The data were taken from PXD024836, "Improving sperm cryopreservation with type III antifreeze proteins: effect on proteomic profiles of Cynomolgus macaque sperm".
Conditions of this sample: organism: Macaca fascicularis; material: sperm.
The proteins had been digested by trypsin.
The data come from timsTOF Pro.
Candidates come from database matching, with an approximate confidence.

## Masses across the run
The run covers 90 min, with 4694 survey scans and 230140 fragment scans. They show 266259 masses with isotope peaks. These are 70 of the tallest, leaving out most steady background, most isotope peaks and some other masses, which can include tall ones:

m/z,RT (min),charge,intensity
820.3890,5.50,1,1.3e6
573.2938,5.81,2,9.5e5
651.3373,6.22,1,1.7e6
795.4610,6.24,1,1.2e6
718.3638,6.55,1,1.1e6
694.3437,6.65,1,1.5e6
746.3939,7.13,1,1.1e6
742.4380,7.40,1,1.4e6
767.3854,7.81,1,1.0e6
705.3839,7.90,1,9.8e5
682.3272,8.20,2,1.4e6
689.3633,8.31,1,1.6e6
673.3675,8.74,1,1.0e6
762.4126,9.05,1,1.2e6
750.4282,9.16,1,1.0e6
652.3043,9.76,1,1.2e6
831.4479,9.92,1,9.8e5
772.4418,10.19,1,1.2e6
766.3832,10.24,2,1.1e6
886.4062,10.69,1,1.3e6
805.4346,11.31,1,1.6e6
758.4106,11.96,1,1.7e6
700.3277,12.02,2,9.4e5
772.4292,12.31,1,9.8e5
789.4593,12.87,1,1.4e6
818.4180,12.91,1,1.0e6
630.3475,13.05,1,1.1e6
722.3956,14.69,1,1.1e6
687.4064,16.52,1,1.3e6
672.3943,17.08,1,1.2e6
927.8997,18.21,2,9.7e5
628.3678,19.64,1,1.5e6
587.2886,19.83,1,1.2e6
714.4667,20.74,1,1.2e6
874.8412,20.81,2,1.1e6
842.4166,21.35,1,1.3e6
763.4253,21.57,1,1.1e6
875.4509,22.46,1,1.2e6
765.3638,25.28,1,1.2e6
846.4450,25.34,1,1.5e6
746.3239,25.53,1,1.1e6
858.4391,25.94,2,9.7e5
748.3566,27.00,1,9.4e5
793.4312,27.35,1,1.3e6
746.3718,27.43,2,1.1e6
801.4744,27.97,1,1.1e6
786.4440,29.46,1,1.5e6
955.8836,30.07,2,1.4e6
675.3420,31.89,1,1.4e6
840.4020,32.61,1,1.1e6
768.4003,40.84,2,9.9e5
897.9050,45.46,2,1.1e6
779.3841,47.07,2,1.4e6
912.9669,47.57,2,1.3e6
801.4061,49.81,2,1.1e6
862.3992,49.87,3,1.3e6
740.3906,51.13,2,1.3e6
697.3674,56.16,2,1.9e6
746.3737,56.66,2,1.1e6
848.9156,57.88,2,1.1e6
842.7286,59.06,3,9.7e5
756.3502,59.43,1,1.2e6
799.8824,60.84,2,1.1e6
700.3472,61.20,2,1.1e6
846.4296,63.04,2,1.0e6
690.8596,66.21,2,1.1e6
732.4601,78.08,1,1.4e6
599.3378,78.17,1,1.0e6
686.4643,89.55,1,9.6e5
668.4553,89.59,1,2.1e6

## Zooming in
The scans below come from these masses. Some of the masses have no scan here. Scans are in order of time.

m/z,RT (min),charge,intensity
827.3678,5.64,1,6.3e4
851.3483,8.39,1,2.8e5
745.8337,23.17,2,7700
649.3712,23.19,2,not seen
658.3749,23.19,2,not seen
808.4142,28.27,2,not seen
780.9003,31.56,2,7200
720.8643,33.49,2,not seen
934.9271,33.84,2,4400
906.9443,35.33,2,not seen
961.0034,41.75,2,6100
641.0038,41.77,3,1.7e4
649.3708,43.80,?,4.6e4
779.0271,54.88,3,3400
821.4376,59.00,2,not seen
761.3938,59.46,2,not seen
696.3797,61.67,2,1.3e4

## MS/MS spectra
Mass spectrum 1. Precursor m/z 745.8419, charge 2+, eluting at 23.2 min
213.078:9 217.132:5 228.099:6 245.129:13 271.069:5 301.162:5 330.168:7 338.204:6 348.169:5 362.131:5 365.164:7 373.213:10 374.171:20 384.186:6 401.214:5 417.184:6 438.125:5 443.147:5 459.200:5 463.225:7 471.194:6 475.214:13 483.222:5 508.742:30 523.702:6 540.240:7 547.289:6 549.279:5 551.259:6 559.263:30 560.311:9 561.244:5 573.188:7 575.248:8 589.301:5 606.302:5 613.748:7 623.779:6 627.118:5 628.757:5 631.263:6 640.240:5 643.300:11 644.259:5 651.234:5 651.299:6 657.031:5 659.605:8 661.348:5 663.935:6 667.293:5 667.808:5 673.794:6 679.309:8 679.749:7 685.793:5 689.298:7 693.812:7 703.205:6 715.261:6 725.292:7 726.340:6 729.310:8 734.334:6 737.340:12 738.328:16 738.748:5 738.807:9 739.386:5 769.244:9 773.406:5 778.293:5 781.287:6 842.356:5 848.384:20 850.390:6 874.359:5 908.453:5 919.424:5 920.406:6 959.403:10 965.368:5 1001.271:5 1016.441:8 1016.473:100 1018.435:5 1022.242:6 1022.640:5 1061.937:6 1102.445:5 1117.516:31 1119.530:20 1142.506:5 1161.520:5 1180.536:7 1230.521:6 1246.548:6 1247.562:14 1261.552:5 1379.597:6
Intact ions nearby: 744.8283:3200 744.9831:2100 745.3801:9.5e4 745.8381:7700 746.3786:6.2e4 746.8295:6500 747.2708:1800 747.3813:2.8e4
Top hit: LMETPANEMTPTR, 99%
Interpreted peaks: {"a2+": 217.132, "b2+": 245.129, "int(MET)": 362.131, "y3+": 373.213, "b3+": 374.171, "int(TPAN)": 384.186, "b4+": 475.214, "y9++": 508.742, "y10++": 559.263, "y11++": 623.779, "b6+": 643.300, "int(PANEMT)": 644.259, "y12++": 689.298, "y6+": 734.334, "precursor-NH3++": 737.340, "y7+": 848.384, "y8+": 919.424, "y9+": 1016.473, "y10+": 1117.516, "y11+": 1246.548}

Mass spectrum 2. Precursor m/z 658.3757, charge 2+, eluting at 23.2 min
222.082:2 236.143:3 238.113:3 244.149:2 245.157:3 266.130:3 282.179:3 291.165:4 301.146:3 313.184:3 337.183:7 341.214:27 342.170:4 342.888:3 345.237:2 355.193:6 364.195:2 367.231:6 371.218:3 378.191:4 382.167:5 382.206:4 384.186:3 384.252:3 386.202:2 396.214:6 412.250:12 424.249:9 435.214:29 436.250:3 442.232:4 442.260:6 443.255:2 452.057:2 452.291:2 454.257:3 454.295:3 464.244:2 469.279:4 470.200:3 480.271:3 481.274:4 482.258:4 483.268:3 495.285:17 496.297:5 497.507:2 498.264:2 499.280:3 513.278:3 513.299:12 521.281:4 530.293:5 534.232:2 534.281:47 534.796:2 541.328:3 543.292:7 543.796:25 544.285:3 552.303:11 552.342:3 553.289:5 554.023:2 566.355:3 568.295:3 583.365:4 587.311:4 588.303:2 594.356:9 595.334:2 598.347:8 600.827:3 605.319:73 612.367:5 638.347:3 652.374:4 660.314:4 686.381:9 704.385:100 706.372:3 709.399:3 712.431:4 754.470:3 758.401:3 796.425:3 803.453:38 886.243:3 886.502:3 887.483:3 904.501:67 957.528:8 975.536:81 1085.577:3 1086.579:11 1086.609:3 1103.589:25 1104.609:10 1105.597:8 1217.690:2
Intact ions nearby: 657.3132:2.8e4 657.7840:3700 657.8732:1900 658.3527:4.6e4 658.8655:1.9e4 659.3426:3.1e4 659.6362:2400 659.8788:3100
Top hit: VLQATVVAVGSGSK, 99%
Interpreted peaks: {"y3+": 291.165, "int(QAT)": 301.146, "int(LQA)": 313.184, "b3+": 341.214, "y4+": 378.191, "b4+": 412.250, "y5+": 435.214, "b5-H2O+": 495.285, "b5+": 513.299, "y6+": 534.281, "y12-H2O++": 543.292, "y12++": 552.303, "y7-H2O+": 587.311, "b6-H2O+": 594.356, "b6-NH3+": 595.334, "y7+": 605.319, "b6+": 612.367, "y8-H2O+": 686.381, "y8+": 704.385, "y9+": 803.453, "y10-H2O+": 886.502, "y10-NH3+": 887.483, "y10+": 904.501, "y11-H2O+": 957.528, "y11+": 975.536, "y12-H2O+": 1085.577, "y12-NH3+": 1086.579, "y12+": 1103.589}

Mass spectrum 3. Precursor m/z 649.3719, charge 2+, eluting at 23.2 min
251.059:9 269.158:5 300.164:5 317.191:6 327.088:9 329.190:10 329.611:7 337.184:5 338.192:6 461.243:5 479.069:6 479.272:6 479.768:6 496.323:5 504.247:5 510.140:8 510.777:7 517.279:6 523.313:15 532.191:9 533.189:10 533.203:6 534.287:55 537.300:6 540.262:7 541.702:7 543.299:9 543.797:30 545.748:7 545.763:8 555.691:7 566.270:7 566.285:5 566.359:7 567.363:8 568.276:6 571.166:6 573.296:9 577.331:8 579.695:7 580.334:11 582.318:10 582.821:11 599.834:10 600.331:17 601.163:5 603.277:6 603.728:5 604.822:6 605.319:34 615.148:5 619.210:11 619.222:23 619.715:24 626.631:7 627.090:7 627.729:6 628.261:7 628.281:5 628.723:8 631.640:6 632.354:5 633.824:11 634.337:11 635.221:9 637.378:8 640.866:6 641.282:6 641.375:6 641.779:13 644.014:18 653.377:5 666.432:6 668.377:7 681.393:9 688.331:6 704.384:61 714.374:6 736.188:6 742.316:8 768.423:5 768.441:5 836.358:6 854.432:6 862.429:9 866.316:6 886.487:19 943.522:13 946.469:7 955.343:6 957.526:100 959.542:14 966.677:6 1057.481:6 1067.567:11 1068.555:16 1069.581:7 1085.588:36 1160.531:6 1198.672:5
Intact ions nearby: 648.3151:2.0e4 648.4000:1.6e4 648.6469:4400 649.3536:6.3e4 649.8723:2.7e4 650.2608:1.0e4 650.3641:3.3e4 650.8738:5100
Against scan 2, the neutral mass is about 18.01 Da lighter. Recurring here: scan 2's y6+, y7+ and y8+. Moved by the same mass, divided by the ion's charge: that scan's y10+ to 886.487, y11+ to 957.526, y12+ to 1085.588, y12++ to 543.299.
Top hit: VLQAT(-h2o)VVAVGSGSK, 85% / other, 15%
Interpreted peaks: {"y11++": 479.272, "y6+": 534.287, "y12++": 543.299, "b6-NH3+": 577.331, "y13++": 599.834, "y7+": 605.319, "precursor-NH3++": 640.866, "y8+": 704.384, "y10+": 886.487, "y11+": 957.526, "y12-H2O+": 1067.567, "y12-NH3+": 1068.555, "y12+": 1085.588, "y13+": 1198.672}

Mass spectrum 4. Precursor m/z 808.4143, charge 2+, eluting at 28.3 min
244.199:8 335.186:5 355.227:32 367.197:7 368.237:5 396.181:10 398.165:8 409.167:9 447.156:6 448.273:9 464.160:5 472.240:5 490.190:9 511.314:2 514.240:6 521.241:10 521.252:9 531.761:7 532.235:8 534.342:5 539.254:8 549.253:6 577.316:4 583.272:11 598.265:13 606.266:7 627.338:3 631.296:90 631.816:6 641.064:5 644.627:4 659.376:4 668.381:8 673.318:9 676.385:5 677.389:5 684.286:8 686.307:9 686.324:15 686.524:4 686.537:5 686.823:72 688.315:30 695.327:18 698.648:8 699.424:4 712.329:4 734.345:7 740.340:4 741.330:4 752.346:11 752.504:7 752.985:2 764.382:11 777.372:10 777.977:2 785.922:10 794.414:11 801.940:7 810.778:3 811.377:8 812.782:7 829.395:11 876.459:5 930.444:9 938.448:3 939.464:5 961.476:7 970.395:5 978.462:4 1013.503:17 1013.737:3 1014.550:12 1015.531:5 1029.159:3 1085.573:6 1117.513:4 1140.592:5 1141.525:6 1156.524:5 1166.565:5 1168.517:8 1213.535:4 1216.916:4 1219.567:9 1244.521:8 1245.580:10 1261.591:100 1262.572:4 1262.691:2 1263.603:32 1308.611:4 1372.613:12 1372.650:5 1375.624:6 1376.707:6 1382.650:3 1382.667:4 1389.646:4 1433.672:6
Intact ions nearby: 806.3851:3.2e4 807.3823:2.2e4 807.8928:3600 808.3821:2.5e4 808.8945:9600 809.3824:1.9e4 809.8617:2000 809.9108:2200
Top hit: LIQPSFTSDTEHLK, 99%
Interpreted peaks: {"b3+": 355.227, "y9++": 539.254, "y5+": 627.338, "y11++": 631.296, "y12-H2O++": 686.324, "y12++": 695.327, "y7-H2O+": 811.377, "y7+": 829.395, "y8+": 930.444, "b11+": 1219.567, "y11+": 1261.591, "y12-NH3+": 1372.613, "y12+": 1389.646}

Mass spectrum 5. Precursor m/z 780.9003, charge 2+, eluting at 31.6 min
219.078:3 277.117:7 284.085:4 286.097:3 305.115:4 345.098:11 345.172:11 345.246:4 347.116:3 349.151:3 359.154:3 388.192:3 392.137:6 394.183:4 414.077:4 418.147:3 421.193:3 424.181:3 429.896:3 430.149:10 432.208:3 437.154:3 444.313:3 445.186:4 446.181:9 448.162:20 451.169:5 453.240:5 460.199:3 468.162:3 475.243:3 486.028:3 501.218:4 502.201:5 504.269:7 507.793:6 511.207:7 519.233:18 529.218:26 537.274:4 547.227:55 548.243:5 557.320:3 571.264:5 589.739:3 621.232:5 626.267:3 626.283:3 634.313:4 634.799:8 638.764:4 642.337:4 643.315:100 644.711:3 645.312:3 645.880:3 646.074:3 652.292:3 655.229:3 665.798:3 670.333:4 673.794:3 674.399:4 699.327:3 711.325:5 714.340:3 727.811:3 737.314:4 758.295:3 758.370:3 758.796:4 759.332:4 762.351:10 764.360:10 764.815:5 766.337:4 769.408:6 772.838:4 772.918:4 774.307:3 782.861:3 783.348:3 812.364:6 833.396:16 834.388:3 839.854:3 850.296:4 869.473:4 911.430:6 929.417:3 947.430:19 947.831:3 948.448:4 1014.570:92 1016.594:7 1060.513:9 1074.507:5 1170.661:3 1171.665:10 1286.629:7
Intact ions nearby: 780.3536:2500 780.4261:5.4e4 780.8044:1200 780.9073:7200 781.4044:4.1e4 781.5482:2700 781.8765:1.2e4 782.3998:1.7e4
Top hit: TSDSGVPSGVTEVVVK, 85% / other, 15%
Interpreted peaks: {"b3-H2O+": 286.097, "int(SGVT)": 345.172, "y3+": 345.246, "int(SDSG)": 347.116, "int(DSGV)": 359.154, "b5-H2O+": 430.149, "y4+": 444.313, "b5+": 448.162, "y10++": 507.793, "a6+": 519.233, "b6-H2O+": 529.218, "b6+": 547.227, "y11++": 557.320, "int(PSGVTE)": 571.264, "b7-H2O+": 626.267, "y6+": 674.399, "y10+": 1014.570, "y12+": 1170.661}

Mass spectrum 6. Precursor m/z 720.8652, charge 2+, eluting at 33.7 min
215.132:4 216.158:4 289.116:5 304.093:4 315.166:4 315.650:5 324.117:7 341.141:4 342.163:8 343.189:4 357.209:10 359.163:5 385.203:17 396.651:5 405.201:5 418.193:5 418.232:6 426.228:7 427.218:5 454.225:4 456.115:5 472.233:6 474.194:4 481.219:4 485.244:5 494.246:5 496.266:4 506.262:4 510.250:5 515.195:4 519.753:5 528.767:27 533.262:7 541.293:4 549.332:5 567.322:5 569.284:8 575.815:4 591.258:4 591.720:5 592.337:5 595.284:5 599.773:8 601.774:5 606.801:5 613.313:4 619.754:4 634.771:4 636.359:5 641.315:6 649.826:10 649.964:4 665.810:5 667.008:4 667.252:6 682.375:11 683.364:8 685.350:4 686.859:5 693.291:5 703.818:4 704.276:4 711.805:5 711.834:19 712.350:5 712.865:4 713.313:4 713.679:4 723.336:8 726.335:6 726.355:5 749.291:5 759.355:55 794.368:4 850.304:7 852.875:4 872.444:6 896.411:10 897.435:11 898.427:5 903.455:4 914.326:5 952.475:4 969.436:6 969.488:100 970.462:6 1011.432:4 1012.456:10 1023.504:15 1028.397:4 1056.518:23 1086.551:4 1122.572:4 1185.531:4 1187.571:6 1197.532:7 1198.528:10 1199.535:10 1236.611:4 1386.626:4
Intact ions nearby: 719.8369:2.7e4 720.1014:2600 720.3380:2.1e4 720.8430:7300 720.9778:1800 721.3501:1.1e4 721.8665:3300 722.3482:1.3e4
Top hit: AALESPIPEDKDR, 99%
Interpreted peaks: {"a4+": 357.209, "b4+": 385.203, "y3+": 418.232, "b5-H2O+": 454.225, "b5+": 472.233, "y8++": 485.244, "y9-H2O++": 519.753, "y9++": 528.767, "y4+": 533.262, "a6+": 541.293, "b6+": 569.284, "y11-NH3++": 641.315, "y11++": 649.826, "b7+": 682.375, "y12++": 685.350, "precursor-NH3++": 712.350, "y6+": 759.355, "y7+": 872.444, "y8-NH3+": 952.475, "y8+": 969.488, "b10+": 1023.504, "y9+": 1056.518}

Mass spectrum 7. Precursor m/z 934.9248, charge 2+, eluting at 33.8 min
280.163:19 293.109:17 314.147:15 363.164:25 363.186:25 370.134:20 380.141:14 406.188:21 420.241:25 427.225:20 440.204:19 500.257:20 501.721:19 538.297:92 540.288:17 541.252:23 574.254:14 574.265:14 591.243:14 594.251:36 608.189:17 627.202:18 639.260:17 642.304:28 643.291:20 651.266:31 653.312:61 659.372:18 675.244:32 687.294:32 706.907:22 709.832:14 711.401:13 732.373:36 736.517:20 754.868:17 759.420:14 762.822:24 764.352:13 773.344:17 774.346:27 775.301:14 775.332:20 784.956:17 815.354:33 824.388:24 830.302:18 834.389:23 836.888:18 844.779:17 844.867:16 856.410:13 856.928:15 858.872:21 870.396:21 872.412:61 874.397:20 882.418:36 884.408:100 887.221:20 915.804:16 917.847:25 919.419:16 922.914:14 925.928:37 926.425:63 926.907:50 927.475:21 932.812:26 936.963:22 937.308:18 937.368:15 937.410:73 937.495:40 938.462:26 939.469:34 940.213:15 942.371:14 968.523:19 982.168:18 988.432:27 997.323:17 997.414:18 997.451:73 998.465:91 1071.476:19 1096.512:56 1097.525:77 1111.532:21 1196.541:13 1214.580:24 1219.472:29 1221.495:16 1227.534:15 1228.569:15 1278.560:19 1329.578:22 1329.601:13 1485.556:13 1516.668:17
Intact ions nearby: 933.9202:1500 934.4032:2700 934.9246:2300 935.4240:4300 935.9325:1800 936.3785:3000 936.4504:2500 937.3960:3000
Top hit: TPVENTMVDQTDYSIR, 99%
Interpreted peaks: {"b3-H2O+": 280.163, "int(TDY)": 380.141, "y4+": 538.297, "b5+": 541.252, "b6+": 642.304, "y5+": 653.312, "b7+": 773.344, "b8+": 872.412, "y7+": 882.418, "y15++": 884.408, "precursor-H2O++": 925.928, "precursor-NH3++": 926.425, "y8+": 997.451, "y9+": 1096.512, "y9+ isotope": 1097.525}

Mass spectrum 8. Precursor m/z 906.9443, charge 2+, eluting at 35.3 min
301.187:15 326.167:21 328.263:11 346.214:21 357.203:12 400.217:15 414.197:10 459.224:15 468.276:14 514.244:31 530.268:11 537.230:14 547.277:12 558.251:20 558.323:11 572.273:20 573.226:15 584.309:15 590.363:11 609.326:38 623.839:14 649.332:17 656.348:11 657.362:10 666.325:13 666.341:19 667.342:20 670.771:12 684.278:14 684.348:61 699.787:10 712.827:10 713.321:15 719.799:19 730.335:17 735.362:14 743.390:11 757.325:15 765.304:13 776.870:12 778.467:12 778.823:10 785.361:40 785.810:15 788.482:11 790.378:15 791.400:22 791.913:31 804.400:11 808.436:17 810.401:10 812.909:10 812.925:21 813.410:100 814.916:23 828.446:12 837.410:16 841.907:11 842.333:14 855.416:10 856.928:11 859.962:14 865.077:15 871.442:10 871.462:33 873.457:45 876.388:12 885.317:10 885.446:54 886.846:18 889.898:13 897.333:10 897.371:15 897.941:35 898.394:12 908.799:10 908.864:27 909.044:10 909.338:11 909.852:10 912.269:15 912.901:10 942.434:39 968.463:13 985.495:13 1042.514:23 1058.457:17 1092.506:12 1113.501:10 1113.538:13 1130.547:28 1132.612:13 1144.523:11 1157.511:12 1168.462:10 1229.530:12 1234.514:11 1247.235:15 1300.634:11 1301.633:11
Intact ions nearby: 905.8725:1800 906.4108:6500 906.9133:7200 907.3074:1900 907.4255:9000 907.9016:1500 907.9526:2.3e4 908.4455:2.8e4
Top hit: TSPVEGLSGNPADLEK(carb)R, 40% / other, 60%
Interpreted peaks: {"y2+": 346.214, "b5+": 514.244, "b7-H2O+": 666.341, "b7+": 684.348, "y15-NH3++": 804.400, "y15++": 812.909, "y7+": 871.462, "precursor-H2O++": 897.941, "b10+": 942.434, "y8-NH3+": 968.463, "y8+": 985.495, "y9+": 1042.514, "b12-H2O+": 1092.506}

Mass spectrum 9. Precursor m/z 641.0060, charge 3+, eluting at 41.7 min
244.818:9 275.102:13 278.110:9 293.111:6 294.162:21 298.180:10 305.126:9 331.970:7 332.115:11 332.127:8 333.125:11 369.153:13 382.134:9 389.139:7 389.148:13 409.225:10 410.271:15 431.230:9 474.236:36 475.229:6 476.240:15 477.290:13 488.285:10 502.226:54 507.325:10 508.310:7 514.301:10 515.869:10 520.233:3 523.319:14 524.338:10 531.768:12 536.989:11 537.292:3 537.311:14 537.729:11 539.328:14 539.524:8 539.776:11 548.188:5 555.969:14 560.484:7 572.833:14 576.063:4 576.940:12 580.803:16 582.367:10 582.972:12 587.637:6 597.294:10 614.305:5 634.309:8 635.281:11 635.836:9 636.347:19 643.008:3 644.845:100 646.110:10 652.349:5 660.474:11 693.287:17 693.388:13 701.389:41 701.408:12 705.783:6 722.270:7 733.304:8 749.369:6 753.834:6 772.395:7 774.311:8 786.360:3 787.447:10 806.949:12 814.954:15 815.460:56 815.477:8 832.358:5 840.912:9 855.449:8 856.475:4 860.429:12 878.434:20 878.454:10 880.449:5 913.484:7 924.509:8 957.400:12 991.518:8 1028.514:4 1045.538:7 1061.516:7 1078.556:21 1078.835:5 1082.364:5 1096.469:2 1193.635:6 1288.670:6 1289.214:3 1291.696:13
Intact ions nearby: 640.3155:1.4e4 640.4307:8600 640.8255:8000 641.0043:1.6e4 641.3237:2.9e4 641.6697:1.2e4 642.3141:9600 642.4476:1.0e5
Top hit: EYGGIIPISLPEDHRPK, 90%
Interpreted peaks: {"b2-H2O+": 275.102, "int(YGG)": 278.110, "b2+": 293.111, "b3-H2O+": 332.127, "int(EDH)": 382.134, "b4-H2O+": 389.148, "b5-H2O+": 502.226, "int(PISLP)": 508.310, "b5+": 520.233, "y4+": 537.311, "y9++": 539.776, "int(PEDHR)": 635.281, "y11-H2O++": 635.836, "y11-NH3++": 636.347, "y11++": 644.845, "y5+": 652.349, "y12++": 701.389, "y15++": 814.954, "y7-H2O+": 860.429, "y7+": 878.454, "y8+": 991.518, "y9-NH3+": 1061.516, "y9+": 1078.556, "y11+": 1288.670}

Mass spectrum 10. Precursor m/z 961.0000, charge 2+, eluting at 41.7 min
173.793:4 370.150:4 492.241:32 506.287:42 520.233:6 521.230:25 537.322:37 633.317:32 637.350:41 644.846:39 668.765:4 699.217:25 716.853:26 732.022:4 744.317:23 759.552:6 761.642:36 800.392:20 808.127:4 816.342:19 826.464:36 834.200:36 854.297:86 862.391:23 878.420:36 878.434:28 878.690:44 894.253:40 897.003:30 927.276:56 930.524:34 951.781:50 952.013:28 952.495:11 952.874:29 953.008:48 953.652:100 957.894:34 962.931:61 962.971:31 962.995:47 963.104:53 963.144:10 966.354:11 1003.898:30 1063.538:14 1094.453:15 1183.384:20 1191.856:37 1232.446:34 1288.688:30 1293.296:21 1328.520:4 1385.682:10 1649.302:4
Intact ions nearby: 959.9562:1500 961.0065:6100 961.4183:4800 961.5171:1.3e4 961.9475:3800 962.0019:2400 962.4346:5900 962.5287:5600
The same neutral mass as scan 9, at another charge and at about the same time. The peaks in common include that scan's b5+, y4+, y7+, y11+ and y11++.
Top hit: EYGGIIPISLPEDHRPK, 90%
Interpreted peaks: {"a5+": 492.241, "b5+": 520.233, "y4+": 537.322, "b6+": 633.317, "y11++": 644.846, "y7+": 878.434, "precursor-NH3++": 952.495, "y11+": 1288.688}

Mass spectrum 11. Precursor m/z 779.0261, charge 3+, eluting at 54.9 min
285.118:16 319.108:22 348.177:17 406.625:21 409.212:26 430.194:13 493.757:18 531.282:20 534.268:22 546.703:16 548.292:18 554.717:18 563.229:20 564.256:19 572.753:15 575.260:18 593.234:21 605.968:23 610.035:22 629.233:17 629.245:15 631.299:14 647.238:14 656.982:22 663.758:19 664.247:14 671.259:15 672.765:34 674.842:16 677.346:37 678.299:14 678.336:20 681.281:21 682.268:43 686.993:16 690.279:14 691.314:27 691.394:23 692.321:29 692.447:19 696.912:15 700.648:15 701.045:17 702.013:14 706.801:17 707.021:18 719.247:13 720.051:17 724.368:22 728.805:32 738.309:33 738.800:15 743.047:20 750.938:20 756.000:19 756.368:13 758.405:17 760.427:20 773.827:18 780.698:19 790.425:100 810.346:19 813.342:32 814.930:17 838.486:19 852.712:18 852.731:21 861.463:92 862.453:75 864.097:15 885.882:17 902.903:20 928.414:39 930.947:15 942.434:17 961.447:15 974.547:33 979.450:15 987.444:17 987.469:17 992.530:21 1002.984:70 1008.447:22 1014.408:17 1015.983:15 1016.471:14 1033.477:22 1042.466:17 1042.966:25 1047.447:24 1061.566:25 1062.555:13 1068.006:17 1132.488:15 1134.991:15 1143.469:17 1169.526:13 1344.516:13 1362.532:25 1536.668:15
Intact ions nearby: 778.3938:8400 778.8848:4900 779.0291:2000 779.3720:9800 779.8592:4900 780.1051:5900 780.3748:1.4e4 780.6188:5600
Top hit: DSQPQSHFTDMSLALENLSSK, 90%
Interpreted peaks: {"y5-NH3+": 531.282, "b10-H2O++": 563.229, "b11-NH3++": 629.245, "b12-NH3++": 672.765, "y6+": 677.346, "b12++": 681.281, "b13-H2O++": 728.805, "y7+": 790.425, "y8+": 861.463, "b16-NH3++": 885.882, "y9+": 974.547, "y18++": 1002.984, "b19-H2O++": 1042.466, "b19-NH3++": 1042.966, "y10+": 1061.566, "b10+": 1143.469, "b12-NH3+": 1344.516}

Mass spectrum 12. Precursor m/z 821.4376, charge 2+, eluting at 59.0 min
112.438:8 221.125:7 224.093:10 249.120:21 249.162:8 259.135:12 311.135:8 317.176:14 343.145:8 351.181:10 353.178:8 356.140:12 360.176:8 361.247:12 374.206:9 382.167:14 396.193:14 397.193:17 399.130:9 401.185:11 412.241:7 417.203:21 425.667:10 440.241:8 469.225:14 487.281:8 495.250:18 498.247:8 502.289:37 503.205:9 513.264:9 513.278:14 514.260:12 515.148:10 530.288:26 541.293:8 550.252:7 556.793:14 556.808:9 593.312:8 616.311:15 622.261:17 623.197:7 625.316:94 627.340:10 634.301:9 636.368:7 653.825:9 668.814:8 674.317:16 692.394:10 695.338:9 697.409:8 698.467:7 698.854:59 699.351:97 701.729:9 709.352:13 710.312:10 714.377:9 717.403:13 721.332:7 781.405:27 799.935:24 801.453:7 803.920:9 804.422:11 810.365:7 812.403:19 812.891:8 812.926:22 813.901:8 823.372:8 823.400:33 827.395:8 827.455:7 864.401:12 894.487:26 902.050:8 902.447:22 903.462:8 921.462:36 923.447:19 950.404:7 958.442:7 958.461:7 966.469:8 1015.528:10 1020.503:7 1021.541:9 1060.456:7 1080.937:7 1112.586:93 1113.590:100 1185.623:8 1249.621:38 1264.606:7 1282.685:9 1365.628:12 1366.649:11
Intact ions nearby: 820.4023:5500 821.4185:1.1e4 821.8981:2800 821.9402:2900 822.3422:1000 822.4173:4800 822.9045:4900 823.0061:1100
Top hit: SK(carb)TGLPLSTYFSAVK, 70% / (carb)-SKTGLPLSTYFSAVK, 15% / other, 15%
Interpreted peaks for the leading candidate: {"b2+": 259.135, "b4+": 417.203, "b5-NH3+": 513.264, "b5+": 530.288, "y10++": 556.808, "b6+": 627.340, "b13++": 698.854, "b13++ isotope": 699.351, "y6+": 714.377, "precursor-NH3++": 812.926, "b8+": 827.455, "y8+": 902.447, "y9+": 1015.528, "y10+": 1112.586, "y10+ isotope": 1113.590, "y12+": 1282.685}

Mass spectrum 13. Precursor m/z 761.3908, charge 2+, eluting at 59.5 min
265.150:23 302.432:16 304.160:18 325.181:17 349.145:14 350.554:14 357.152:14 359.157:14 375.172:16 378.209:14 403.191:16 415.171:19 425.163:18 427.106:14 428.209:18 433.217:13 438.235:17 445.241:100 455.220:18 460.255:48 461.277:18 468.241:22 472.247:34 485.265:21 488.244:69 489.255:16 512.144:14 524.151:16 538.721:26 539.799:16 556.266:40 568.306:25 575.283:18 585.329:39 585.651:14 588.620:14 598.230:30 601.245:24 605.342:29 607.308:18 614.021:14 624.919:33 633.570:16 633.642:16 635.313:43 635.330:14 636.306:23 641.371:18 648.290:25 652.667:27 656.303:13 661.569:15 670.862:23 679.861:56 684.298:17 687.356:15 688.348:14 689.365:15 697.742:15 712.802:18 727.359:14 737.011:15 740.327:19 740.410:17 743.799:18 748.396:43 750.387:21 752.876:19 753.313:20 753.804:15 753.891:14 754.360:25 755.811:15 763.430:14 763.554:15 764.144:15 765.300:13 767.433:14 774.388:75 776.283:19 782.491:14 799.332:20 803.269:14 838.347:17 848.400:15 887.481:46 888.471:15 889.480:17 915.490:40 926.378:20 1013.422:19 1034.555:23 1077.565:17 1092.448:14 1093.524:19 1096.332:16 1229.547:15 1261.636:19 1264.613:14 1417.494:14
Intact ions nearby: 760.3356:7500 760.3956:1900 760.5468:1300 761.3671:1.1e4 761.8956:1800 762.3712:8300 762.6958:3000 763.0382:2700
Top hit: YPNLFISLEPNSK, 99%
Interpreted peaks: {"b3-H2O+": 357.152, "b3+": 375.172, "y4-NH3+": 428.209, "y4+": 445.241, "a4+": 460.255, "b4+": 488.244, "y5-H2O+": 556.266, "b5+": 635.313, "y12-H2O++": 670.862, "y12++": 679.861, "y6+": 687.356, "b6+": 748.396, "precursor-NH3++": 752.876, "y7+": 774.388, "y8+": 887.481, "y9+": 1034.555, "b9+": 1077.565}

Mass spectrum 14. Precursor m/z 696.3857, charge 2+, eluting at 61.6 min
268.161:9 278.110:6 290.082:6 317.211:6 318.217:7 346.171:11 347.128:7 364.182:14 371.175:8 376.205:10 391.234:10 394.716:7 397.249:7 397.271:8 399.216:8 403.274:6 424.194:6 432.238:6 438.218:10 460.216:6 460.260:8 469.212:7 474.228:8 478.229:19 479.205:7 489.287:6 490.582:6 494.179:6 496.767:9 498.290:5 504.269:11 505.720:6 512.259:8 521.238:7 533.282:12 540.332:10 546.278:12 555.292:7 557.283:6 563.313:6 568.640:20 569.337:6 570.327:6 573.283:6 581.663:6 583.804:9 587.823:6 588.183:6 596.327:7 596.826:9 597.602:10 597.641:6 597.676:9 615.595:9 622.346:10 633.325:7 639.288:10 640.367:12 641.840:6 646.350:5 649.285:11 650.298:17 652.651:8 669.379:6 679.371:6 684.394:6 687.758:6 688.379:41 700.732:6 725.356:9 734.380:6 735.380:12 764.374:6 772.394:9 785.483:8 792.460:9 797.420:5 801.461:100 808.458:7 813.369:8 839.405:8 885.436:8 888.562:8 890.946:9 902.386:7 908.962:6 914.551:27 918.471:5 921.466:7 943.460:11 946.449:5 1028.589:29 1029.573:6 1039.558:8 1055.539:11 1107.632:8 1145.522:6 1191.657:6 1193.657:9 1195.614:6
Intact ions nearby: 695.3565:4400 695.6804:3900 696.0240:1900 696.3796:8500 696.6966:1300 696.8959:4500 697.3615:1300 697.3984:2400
Top hit: LSYNIIEEIAVK, 90%
Interpreted peaks: {"y3+": 317.211, "b3-H2O+": 346.171, "b3+": 364.182, "b4-H2O+": 460.216, "b4+": 478.229, "y10-NH3++": 587.823, "y10++": 596.327, "y10++ isotope": 596.826, "y6+": 688.379, "y7+": 801.461, "y8+": 914.551, "y9+": 1028.589, "y10+": 1191.657}

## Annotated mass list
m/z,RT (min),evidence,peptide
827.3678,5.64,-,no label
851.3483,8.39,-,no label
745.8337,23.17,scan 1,LMETPANEMTPTR
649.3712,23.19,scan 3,VLQAT(-h2o)VVAVGSGSK
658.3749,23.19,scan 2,VLQATVVAVGSGSK
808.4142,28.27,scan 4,LIQPSFTSDTEHLK
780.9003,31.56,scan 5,TSDSGVPSGVTEVVVK
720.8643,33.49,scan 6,AALESPIPEDKDR
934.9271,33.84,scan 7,TPVENTMVDQTDYSIR
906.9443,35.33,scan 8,TSPVEGLSGNPADLEK(carb)R (only a guess)
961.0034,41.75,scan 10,EYGGIIPISLPEDHRPK
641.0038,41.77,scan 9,EYGGIIPISLPEDHRPK
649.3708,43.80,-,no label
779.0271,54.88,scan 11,DSQPQSHFTDMSLALENLSSK
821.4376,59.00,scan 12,SK(carb)TGLPLSTYFSAVK (site uncertain)
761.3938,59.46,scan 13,YPNLFISLEPNSK
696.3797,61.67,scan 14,LSYNIIEEIAVK